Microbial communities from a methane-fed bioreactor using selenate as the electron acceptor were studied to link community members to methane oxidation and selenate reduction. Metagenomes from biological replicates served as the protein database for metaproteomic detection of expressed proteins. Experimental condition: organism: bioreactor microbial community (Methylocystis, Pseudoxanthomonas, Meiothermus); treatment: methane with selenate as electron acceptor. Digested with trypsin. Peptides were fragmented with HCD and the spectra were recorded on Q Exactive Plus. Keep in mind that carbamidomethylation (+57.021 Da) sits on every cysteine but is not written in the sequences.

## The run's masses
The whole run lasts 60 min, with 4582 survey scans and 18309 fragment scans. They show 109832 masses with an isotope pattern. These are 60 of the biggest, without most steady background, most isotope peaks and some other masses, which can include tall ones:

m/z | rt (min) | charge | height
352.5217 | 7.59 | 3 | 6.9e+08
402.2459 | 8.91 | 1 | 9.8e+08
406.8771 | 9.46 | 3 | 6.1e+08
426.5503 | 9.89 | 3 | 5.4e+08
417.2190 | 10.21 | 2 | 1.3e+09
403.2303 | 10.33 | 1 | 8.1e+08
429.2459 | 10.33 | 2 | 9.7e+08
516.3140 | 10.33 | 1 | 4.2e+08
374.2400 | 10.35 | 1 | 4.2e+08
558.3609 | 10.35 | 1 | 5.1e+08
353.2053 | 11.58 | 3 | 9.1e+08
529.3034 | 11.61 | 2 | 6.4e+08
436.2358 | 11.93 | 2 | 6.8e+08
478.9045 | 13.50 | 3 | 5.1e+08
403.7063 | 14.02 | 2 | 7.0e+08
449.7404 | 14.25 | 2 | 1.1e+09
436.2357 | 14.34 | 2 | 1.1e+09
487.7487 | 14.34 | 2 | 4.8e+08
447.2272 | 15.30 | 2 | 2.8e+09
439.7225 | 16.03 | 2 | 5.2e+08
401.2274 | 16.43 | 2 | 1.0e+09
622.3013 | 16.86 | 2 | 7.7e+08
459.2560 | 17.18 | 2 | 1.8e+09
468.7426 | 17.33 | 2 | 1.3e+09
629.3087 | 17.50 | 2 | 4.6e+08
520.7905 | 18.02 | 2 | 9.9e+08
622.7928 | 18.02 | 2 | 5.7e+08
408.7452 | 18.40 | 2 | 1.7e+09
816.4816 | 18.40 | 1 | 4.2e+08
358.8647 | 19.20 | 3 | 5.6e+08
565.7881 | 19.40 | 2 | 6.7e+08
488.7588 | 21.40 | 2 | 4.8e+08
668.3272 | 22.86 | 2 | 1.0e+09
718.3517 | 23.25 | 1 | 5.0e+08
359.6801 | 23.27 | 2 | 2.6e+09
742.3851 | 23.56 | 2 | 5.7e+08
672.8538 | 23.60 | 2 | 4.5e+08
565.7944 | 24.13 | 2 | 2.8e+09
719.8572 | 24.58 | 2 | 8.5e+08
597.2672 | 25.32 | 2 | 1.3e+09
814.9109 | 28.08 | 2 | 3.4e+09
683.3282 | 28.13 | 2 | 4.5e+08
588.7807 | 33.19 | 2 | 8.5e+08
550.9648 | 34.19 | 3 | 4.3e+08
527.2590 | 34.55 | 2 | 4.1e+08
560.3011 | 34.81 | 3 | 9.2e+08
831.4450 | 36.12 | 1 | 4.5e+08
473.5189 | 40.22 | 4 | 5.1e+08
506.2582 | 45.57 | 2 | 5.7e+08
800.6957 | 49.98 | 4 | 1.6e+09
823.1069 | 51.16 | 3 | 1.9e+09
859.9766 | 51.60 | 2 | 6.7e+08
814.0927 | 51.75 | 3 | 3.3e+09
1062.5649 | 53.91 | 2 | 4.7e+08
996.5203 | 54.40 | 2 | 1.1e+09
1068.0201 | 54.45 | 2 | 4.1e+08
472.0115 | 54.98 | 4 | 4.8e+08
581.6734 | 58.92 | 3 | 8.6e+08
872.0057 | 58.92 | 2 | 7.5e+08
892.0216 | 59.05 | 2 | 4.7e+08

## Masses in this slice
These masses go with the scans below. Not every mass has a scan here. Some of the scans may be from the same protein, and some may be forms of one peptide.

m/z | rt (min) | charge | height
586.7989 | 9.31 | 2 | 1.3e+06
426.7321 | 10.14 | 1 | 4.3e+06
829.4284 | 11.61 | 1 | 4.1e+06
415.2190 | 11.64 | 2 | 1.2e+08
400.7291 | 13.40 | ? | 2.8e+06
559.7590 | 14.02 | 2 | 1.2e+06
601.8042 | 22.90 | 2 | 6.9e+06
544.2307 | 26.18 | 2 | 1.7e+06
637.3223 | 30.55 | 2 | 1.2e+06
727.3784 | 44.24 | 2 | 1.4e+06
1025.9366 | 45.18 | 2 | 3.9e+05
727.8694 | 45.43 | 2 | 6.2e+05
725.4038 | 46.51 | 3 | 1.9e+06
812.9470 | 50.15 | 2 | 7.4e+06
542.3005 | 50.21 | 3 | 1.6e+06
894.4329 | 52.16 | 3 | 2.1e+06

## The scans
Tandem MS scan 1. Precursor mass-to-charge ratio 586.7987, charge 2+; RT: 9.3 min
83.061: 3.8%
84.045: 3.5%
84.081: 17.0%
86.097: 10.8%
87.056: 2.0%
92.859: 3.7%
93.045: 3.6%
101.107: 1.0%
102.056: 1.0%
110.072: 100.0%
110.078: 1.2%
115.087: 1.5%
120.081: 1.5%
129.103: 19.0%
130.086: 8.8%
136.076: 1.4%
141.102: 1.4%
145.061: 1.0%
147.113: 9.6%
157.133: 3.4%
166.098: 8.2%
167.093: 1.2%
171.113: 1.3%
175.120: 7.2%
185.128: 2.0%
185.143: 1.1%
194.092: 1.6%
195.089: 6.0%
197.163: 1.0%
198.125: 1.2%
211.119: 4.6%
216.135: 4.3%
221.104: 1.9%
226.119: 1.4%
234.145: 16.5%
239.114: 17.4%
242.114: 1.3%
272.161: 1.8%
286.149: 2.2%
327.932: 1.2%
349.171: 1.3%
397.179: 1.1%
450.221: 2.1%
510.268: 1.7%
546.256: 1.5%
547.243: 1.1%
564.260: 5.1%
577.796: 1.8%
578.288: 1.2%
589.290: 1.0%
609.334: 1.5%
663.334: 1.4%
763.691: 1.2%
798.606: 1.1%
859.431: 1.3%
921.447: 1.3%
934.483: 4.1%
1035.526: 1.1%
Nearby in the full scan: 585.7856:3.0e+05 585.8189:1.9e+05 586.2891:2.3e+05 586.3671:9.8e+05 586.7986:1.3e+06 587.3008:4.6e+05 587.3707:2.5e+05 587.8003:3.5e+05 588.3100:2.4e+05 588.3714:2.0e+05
Fragment ions: 147.113 (y1) | 234.145 (y2) | 349.171 (y3) | 450.221 (y4) | 564.260 (y5) | 663.334 (y6) | 934.483 (y9) | 1035.526 (y10) | 239.114 (b2) | 397.179 (b4) | 510.268 (b5) | 609.334 (b6) | 129.103 (y1-H2O) | 130.086 (y1-NH3) | 216.135 (y2-H2O) | 546.256 (y5-H2O) | 547.243 (y5-NH3) | 221.104 (b2-H2O) | 921.447 (b9-H2O) | 211.119 (a2) | 577.796 (precursor-H2O^2+) | 578.288 (precursor-NH3^2+) | 157.133 (internal AL-CO) | 185.128 (internal AL) | 272.161 (internal SAL) | 84.081 (imm. K-NH3) | 86.097 (imm. L/I) | 87.056 (imm. N) | 101.107 (imm. K) | 110.072 (imm. H)
Suggested sequence: HTSALVNTDSK
Confidence: 0.99
Not ruled out: -

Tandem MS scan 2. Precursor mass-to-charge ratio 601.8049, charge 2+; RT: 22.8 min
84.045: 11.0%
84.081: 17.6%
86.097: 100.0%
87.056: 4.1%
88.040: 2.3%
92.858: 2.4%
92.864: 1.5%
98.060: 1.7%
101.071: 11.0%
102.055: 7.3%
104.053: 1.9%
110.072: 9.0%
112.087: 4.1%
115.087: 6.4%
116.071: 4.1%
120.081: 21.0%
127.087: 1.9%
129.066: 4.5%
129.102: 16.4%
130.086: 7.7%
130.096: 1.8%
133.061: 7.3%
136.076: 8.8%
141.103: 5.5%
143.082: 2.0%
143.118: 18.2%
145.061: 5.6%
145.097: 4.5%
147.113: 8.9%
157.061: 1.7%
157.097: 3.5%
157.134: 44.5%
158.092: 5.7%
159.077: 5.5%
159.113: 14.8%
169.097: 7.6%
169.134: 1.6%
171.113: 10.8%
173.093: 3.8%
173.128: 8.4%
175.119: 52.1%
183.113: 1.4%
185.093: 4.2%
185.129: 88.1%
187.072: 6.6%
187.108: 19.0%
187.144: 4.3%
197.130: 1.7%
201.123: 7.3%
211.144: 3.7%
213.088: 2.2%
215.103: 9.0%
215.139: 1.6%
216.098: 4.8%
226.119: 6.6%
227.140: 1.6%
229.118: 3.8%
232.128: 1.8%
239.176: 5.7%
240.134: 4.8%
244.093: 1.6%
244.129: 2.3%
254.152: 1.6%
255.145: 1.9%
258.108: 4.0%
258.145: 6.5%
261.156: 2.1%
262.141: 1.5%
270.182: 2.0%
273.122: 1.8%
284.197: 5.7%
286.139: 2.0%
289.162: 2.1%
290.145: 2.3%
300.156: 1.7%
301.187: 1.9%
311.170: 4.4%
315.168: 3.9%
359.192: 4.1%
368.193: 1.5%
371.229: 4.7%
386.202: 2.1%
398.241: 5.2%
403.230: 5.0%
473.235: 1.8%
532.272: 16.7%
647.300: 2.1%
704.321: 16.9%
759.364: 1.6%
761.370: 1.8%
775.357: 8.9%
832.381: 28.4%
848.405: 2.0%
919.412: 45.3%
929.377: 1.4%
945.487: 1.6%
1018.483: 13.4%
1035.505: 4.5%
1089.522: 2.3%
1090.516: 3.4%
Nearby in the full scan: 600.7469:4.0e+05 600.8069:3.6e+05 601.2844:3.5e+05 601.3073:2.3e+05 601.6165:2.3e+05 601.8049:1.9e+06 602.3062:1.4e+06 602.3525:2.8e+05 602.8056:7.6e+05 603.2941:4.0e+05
Fragment ions: 175.119 (y1) | 290.145 (y2) | 403.230 (y3) | 532.272 (y4) | 647.300 (y5) | 704.321 (y6) | 775.357 (y7) | 832.381 (y8) | 919.412 (y9) | 1018.483 (y10) | 1089.522 (y11) | 185.129 (b2) | 284.197 (b3) | 371.229 (b4) | 158.092 (y1-NH3) | 273.122 (y2-NH3) | 386.202 (y3-NH3) | 157.134 (a2) | 101.071 (internal GA-CO) | 129.066 (internal GA) | 143.118 (internal AV-CO) | 145.061 (internal SG) | 159.113 (internal VS-CO) | 169.097 (internal VS-H2O) | 171.113 (internal AV) | 187.108 (internal VS) | 201.123 (internal LD-CO) | 216.098 (internal SGA) | 226.119 (internal VSG-H2O) | 229.118 (internal LD) | 240.134 (internal AVS-H2O) | 244.093 (internal AGD) | 244.129 (internal VSG) | 258.145 (internal AVS) | 315.168 (internal AVSG) | 84.045 (imm. E-H2O) | 86.097 (imm. L/I) | 88.040 (imm. D) | 102.055 (imm. E) | 112.087 (imm. R-NH3)
Suggested sequence: LAVSGAGDELDR
Confidence: 0.99
Not ruled out: -

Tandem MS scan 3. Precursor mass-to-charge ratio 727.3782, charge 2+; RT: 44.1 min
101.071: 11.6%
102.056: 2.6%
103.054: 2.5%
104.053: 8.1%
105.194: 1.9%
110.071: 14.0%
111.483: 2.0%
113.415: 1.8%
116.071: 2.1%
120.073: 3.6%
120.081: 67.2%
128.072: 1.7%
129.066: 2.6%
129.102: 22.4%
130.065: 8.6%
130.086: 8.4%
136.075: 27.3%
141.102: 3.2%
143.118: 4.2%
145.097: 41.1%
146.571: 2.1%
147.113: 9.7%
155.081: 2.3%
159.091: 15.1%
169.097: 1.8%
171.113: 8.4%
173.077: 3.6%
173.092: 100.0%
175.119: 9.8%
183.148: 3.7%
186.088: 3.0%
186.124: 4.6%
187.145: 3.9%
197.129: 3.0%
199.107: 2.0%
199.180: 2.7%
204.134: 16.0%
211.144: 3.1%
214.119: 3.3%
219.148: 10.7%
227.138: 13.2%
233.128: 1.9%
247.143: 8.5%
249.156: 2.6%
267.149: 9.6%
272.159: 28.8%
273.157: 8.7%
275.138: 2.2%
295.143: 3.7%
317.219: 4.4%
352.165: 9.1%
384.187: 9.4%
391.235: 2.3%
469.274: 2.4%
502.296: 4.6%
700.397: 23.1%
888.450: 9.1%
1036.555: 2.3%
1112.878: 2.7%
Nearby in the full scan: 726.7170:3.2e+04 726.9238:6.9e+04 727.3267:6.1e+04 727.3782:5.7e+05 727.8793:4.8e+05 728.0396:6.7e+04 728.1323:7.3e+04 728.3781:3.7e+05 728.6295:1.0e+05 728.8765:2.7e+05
Fragment ions: 147.113 (y1) | 204.134 (y2) | 317.219 (y3) | 502.296 (y5) | 700.397 (y7) | 888.450 (y9) | 173.092 (b2) | 272.159 (b3) | 129.102 (y1-H2O) | 130.086 (y1-NH3) | 186.124 (y2-H2O) | 155.081 (b2-H2O) | 145.097 (a2) | 143.118 (internal AV-CO) | 171.113 (internal AV) | 186.088 (internal GQ) | 199.107 (internal PT) | 219.148 (internal VF-CO) | 247.143 (internal VF) | 267.149 (internal FF-CO) | 295.143 (internal FF) | 352.165 (internal FFG) | 384.187 (internal PTGQ) | 101.071 (imm. Q) | 104.053 (imm. M) | 120.081 (imm. F)
Suggested sequence: TAVFFGMPTGQIGK
Confidence: 0.99
Not ruled out: -

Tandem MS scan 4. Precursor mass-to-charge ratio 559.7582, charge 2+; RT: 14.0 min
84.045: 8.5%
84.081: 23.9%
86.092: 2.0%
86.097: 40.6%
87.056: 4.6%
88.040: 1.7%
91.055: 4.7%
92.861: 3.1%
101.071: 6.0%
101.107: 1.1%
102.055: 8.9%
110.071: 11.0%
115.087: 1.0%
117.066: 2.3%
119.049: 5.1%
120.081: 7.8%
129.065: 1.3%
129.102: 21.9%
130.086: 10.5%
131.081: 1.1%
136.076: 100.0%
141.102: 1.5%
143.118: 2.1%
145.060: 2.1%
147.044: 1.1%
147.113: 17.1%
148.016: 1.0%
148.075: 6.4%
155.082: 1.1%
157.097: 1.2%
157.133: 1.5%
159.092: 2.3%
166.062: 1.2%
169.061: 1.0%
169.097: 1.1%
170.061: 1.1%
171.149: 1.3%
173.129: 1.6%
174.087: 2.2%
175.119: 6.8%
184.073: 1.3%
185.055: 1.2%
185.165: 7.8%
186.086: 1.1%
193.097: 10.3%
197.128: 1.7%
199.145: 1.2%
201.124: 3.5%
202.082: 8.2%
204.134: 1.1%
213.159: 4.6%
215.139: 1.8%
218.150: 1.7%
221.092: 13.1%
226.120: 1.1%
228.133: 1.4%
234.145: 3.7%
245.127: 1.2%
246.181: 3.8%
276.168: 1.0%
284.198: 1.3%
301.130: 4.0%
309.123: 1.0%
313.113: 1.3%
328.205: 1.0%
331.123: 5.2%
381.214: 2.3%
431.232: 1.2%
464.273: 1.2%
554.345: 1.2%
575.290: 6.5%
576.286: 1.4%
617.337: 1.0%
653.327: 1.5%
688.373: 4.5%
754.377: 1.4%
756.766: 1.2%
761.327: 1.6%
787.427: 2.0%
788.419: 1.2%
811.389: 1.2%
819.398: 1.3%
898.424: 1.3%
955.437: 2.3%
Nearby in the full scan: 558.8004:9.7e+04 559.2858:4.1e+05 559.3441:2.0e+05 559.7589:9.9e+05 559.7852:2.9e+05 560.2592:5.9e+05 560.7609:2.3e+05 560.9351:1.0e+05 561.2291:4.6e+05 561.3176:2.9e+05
Fragment ions: 147.113 (y1) | 234.145 (y2) | 381.214 (y3) | 653.327 (y6) | 754.377 (y7) | 811.389 (y8) | 898.424 (y9) | 955.437 (y10) | 221.092 (b2) | 129.102 (y1-H2O) | 130.086 (y1-NH3) | 193.097 (a2) | 184.073 (internal GSG-H2O) | 202.082 (internal GSG) | 84.081 (imm. K-NH3) | 87.056 (imm. N) | 101.107 (imm. K) | 120.081 (imm. F) | 136.076 (imm. Y)
Suggested sequence: YGSGTGTNFSK
Confidence: 0.99
Not ruled out: -

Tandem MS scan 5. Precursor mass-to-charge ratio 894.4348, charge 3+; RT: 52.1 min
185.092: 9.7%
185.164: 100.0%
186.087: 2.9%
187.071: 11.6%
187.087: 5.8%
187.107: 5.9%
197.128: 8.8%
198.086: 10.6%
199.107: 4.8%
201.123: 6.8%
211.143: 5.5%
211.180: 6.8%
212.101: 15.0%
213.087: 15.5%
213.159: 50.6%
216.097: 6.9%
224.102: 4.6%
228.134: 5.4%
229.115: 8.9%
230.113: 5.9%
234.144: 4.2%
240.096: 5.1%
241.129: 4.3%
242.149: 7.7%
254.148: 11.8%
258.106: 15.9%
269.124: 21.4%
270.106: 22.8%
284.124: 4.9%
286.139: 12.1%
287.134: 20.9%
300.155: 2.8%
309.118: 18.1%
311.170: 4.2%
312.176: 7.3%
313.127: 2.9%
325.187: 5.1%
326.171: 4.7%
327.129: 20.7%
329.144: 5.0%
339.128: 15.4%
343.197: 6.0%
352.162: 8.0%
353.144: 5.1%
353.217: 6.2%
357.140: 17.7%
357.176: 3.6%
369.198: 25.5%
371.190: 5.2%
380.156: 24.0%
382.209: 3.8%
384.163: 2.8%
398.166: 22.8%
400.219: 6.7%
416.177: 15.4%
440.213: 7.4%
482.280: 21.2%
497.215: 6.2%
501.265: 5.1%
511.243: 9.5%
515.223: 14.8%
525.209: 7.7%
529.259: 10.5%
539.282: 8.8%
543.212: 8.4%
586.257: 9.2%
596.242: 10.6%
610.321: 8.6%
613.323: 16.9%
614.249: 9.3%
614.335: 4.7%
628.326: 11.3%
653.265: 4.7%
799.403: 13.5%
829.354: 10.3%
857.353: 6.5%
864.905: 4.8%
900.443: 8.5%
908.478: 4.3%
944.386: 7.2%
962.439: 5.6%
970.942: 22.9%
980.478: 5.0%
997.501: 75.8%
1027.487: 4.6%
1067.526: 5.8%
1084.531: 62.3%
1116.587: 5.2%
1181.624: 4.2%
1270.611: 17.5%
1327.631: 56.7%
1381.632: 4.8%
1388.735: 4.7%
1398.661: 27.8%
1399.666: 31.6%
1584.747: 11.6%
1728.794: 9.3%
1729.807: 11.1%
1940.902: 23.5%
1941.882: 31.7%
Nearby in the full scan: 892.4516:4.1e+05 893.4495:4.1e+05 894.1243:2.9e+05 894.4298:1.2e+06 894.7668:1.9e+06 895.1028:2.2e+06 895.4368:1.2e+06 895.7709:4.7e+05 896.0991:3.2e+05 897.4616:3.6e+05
Fragment ions: 312.176 (y2) | 369.198 (y3) | 482.280 (y4) | 613.323 (y5) | 799.403 (y6) | 900.443 (y7) | 997.501 (y8) | 1084.531 (y9) | 1270.611 (y10) | 1327.631 (y11) | 1398.661 (y12) | 1728.794 (y15) | 864.905 (y15^2+) | 1940.902 (y17) | 970.942 (y17^2+) | 1027.487 (y18^2+) | 213.159 (b2) | 628.326 (b7) | 980.478 (y8-NH3) | 1381.632 (y12-NH3) | 962.439 (y17-NH3^2+) | 539.282 (b6-H2O) | 610.321 (b7-H2O) | 185.164 (a2) | 185.092 (internal SP) | 187.071 (internal EG) | 198.086 (internal GAS-H2O) | 199.107 (internal PT) | 201.123 (internal VE-CO) | 211.143 (internal IP) | 212.101 (internal ASA-H2O) | 213.087 (internal PD) | 216.097 (internal GAS) | 229.115 (internal VE) | 230.113 (internal ASA) | 240.096 (internal EGA-H2O) | 258.106 (internal EGA) | 270.106 (internal PDG) | 286.139 (internal VEG) | 287.134 (internal GASA) | 326.171 (internal IPD) | 343.197 (internal ASAI) | 357.176 (internal VEGA) | 1399.666 (y12 isotope) | 1729.807 (y15 isotope)
Suggested sequence: LVEGASAIPDGAW[+15.9949]AGWSPTWMLGHR
Confidence: 0.95
Not ruled out: -

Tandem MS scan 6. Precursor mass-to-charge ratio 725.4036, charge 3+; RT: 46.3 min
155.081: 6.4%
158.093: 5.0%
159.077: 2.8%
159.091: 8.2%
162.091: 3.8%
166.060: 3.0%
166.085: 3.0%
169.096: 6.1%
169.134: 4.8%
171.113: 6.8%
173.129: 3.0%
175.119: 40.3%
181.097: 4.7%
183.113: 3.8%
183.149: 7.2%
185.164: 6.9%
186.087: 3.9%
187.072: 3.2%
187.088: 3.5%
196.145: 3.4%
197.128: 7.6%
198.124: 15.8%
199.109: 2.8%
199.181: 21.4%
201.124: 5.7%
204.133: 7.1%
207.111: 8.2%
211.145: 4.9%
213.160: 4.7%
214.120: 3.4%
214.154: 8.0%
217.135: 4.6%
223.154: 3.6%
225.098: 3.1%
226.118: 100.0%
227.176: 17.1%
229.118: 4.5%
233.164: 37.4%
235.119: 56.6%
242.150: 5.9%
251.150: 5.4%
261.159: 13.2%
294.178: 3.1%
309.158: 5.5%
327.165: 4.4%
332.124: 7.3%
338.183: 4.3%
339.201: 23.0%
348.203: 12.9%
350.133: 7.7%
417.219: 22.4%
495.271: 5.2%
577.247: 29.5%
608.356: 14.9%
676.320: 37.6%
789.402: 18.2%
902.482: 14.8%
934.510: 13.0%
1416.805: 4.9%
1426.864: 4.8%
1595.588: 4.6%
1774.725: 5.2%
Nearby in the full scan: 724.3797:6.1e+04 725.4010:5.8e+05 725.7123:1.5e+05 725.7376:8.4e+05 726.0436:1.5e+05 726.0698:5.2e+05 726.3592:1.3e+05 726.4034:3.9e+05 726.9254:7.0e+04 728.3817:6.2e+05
Fragment ions: 175.119 (y1) | 417.219 (y5) | 577.247 (y6) | 676.320 (y7) | 789.402 (y8) | 902.482 (y9) | 261.159 (b2) | 495.271 (b4) | 608.356 (b5) | 934.510 (b8) | 158.093 (y1-NH3) | 233.164 (a2) | 186.087 (internal GGA) | 309.158 (internal PTQ-H2O) | 327.165 (internal PTQ) | 339.201 (internal PQL) | 348.203 (internal PHL)
Suggested sequence: LFPHLPTQPQLLIVCGGGAR
Confidence: 0.99
Not ruled out: -

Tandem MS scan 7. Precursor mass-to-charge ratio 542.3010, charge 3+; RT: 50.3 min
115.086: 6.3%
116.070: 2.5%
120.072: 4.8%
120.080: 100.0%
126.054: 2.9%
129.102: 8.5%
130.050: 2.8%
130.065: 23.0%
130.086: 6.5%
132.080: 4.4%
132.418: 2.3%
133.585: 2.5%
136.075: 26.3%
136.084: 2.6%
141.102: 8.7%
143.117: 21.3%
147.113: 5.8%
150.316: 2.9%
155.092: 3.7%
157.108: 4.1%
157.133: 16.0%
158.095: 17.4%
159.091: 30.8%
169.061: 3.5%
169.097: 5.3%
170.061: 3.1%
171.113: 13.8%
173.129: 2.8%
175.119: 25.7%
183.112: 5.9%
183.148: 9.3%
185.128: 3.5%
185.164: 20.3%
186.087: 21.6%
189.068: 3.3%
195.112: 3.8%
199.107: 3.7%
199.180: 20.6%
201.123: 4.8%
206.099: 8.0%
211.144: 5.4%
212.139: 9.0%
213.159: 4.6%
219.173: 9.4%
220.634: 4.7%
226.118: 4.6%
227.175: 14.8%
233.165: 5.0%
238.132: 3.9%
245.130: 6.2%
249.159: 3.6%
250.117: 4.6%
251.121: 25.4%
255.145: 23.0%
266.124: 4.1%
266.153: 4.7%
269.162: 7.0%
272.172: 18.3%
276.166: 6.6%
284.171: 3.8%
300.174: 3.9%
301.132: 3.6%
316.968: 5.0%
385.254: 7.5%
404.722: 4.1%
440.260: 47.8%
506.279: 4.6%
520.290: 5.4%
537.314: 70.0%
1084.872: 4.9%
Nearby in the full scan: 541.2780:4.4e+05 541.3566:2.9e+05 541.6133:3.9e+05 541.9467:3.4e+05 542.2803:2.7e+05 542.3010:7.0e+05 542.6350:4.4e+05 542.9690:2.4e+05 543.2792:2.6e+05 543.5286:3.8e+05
Fragment ions: 175.119 (y1) | 272.172 (y2) | 440.260 (y4) | 220.634 (y4^2+) | 537.314 (y5) | 269.162 (y5^2+) | 227.175 (b2) | 157.108 (y1-H2O) | 158.095 (y1-NH3) | 255.145 (y2-NH3) | 520.290 (y5-NH3) | 199.180 (a2) | 141.102 (internal PA-CO) | 143.117 (internal LG-CO) | 169.097 (internal PA) | 171.113 (internal LG) | 183.148 (internal IP-CO) | 186.087 (internal GQ) | 189.068 (internal MG) | 195.112 (internal PP) | 211.144 (internal IP) | 245.130 (internal LM) | 120.080 (imm. F)
Suggested sequence: LLGQFDLMGIPPAPR
Confidence: 0.90
Not ruled out: -

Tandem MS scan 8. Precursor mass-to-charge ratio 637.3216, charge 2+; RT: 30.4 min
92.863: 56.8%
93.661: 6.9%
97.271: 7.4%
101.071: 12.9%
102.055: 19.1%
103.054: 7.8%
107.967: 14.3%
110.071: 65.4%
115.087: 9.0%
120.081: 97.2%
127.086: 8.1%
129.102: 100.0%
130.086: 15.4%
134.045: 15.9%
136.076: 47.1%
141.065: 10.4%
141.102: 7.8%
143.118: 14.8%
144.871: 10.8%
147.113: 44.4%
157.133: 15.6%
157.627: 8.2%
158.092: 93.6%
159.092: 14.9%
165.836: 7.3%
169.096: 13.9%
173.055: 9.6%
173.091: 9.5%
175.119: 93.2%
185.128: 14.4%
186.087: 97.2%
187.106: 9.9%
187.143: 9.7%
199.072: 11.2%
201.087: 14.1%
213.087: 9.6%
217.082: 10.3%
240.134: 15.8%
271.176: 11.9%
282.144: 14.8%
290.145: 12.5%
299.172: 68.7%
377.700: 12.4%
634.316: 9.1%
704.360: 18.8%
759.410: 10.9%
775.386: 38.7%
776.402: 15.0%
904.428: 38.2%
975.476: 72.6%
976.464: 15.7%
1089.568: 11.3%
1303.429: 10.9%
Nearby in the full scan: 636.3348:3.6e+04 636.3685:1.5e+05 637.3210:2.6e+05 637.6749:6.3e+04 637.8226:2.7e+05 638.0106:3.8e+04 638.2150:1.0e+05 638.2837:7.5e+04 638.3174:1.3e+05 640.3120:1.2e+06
Fragment ions: 175.119 (y1) | 290.145 (y2) | 704.360 (y6) | 775.386 (y7) | 904.428 (y8) | 975.476 (y9) | 186.087 (b2) | 299.172 (b3) | 282.144 (b3-NH3) | 158.092 (a2) | 271.176 (a3) | 157.133 (internal AL-CO) | 173.091 (internal AT) | 185.128 (internal AL) | 201.087 (internal AE) | 102.055 (imm. E)
Suggested sequence: NALAEAATLEDR
Confidence: 0.99
Not ruled out: -

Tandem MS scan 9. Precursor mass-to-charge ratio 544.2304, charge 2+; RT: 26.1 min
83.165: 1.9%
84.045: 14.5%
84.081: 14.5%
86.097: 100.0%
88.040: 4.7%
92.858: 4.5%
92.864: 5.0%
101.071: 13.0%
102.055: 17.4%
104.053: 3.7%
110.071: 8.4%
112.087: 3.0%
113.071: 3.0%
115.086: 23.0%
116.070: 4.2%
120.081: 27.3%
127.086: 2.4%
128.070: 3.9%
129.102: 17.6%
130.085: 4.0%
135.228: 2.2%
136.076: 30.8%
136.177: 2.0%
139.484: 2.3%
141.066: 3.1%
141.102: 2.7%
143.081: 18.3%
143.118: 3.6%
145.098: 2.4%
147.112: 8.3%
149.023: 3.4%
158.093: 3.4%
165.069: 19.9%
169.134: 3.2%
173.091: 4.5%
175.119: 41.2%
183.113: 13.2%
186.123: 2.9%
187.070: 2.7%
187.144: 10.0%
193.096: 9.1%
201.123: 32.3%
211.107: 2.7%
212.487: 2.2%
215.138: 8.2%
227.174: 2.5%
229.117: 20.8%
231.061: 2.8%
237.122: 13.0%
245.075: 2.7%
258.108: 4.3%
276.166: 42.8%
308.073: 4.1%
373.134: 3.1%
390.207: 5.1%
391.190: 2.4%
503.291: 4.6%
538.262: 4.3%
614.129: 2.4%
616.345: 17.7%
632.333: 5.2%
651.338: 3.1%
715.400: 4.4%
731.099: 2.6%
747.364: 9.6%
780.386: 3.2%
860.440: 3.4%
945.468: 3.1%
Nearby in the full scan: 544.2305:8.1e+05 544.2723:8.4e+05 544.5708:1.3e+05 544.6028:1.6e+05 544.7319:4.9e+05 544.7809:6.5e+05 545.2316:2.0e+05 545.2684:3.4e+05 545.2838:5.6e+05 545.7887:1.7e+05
Fragment ions: 175.119 (y1) | 276.166 (y2) | 391.190 (y3) | 538.262 (y4) | 651.338 (y5) | 780.386 (y6) | 308.073 (b2) | 158.093 (y1-NH3) | 84.045 (imm. E-H2O) | 86.097 (imm. L/I) | 88.040 (imm. D) | 102.055 (imm. E) | 104.053 (imm. M) | 112.087 (imm. R-NH3) | 120.081 (imm. F)
Suggested sequence: M[+15.9949]CELFDTR
Confidence: 0.99
Not ruled out: -

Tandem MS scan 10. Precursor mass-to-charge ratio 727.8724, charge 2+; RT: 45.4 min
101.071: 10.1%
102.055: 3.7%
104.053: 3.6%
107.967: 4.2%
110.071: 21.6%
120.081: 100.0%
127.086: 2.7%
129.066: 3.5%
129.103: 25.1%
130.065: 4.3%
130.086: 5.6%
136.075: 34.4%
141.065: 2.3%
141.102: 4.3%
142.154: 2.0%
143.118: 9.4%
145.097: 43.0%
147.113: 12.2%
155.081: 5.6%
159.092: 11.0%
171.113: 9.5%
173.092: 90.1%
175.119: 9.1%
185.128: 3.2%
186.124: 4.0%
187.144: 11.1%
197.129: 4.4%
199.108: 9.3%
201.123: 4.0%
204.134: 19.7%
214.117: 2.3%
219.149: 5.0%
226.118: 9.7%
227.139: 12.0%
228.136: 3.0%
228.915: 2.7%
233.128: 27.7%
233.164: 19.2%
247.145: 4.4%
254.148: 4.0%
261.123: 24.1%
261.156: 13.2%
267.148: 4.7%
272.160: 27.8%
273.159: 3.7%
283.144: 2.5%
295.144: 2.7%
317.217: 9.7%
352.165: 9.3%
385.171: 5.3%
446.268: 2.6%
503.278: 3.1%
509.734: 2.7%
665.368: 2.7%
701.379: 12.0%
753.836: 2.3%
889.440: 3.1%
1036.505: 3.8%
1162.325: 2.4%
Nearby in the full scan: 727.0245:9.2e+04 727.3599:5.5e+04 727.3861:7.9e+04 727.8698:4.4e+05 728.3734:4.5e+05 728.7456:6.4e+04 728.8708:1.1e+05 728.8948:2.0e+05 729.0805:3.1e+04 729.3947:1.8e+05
Against scan 3, this peptide measures about 0.99 Da heavier. Recurring here: that scan's b2, b3, y1, y2 and y3. Moved by the same mass: that scan's y5 to 503.278, y7 to 701.379, y9 to 889.440.
Fragment ions: 147.113 (y1) | 204.134 (y2) | 317.217 (y3) | 503.278 (y5) | 701.379 (y7) | 889.440 (y9) | 1036.505 (y10) | 173.092 (b2) | 272.160 (b3) | 129.103 (y1-H2O) | 130.086 (y1-NH3) | 186.124 (y2-H2O) | 155.081 (b2-H2O) | 254.148 (b3-H2O) | 145.097 (a2) | 143.118 (internal AV-CO) | 171.113 (internal AV) | 199.108 (internal PT) | 219.149 (internal VF-CO) | 247.145 (internal VF) | 267.148 (internal FF-CO) | 295.144 (internal FF) | 352.165 (internal FFG) | 385.171 (internal PTGQ[+0.9840]) | 104.053 (imm. M) | 120.081 (imm. F)
Suggested sequence: TAVFFGMPTGQ[+0.9840]IGK
Confidence: 0.98
Not ruled out: -

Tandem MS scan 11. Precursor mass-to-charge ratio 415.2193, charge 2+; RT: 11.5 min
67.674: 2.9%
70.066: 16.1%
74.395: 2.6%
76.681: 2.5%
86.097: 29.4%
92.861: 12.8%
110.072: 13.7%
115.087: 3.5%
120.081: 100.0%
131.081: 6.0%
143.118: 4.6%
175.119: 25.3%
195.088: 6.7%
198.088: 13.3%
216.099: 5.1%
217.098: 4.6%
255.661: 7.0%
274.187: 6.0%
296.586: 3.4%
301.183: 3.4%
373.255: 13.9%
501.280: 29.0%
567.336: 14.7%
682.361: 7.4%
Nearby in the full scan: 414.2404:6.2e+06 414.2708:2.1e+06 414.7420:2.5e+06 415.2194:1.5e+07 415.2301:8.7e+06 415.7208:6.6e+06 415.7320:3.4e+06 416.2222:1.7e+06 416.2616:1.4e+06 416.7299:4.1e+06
Fragment ions: 175.119 (y1) | 274.187 (y2) | 373.255 (y3) | 255.661 (y4^2+) | 567.336 (y5) | 682.361 (y6) | 195.088 (internal GH) | 110.072 (imm. H) | 120.081 (imm. F)
Suggested sequence: FDGHVVR
Confidence: 0.99
Not ruled out: -

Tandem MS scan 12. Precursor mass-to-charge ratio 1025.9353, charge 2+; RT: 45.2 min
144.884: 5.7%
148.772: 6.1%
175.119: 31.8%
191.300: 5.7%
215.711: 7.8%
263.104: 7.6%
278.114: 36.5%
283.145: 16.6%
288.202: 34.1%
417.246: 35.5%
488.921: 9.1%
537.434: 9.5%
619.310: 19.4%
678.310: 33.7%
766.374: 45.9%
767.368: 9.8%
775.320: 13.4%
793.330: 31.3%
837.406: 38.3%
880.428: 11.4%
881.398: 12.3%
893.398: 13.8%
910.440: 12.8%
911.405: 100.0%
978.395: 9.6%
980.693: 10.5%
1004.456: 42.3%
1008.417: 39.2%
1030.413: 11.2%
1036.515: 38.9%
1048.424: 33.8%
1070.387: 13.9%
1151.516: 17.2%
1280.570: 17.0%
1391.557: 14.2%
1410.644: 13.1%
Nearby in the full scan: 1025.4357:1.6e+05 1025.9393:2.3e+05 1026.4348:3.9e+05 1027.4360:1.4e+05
Fragment ions: 175.119 (y1) | 288.202 (y2) | 417.246 (y3) | 619.310 (y5) | 766.374 (y6) | 837.406 (y7) | 1036.515 (y9) | 1151.516 (y10) | 1280.570 (y11) | 278.114 (b3)
Suggested sequence: GGYFDTEEDAQAFSDELR with an M+1 precursor
Confidence: 0.99
Not ruled out: -

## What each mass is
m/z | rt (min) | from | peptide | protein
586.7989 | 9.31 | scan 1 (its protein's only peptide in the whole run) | HTSALVNTDSK | TonB-dependent receptor (A0A7G9TGM5) (rests on one peptide)
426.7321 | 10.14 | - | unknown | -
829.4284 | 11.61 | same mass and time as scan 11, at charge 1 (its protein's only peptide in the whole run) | FDGHVVR | Porin family protein (A0ABX6ECW5) (rests on one peptide)
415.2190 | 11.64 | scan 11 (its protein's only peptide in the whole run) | FDGHVVR | Porin family protein (A0ABX6ECW5) (rests on one peptide)
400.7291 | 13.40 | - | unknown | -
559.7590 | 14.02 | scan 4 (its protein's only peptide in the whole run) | YGSGTGTNFSK | nrdJ (rests on one peptide)
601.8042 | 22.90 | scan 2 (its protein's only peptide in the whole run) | LAVSGAGDELDR | histidine kinase (A0A9W6LT35) (rests on one peptide)
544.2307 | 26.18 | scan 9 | M[+15.9949]CELFDTR | D-glycerate dehydrogenase (A0A9W6GQQ7)
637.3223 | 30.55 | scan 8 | NALAEAATLEDR | anmK
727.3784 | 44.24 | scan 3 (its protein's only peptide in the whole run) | TAVFFGMPTGQIGK | Heme-binding protein (A0A3G8M790) (rests on one peptide)
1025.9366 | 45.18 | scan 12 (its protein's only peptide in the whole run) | GGYFDTEEDAQAFSDELR with an M+1 precursor | nrdJ (rests on one peptide)
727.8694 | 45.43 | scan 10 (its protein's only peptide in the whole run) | TAVFFGMPTGQ[+0.9840]IGK | Heme-binding protein (A0A3G8M790) (rests on one peptide)
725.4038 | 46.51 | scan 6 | LFPHLPTQPQLLIVCGGGAR | anmK
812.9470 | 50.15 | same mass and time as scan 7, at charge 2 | LLGQFDLMGIPPAPR | Chaperone protein DnaK (A0A9W6GRY0)
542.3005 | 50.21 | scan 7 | LLGQFDLMGIPPAPR | Chaperone protein DnaK (A0A9W6GRY0)
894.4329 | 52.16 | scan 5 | LVEGASAIPDGAW[+15.9949]AGWSPTWMLGHR | a variant or close relative of D-glycerate dehydrogenase (A0A9W6GQQ7)

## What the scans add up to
- Scans 4 and 12: 2 peptides of Vitamin B12-dependent ribonucleotide reductase (nrdJ, A0A9W6LS36, Methylocystis echinoides). These scans cover residues 124-141 and 227-237 of its 1208 residues.
- Scans 5 and 9: 2 peptides of D-glycerate dehydrogenase (LMG27198_03100, A0A9W6GQQ7, Methylocystis echinoides) or of its close relatives.
- Scans 6 and 8: 2 peptides of Anhydro-N-acetylmuramic acid kinase (anmK, A0A3G8M3B6, Methylocystis rosea). These scans cover residues 51-62 and 281-300 of its 369 residues.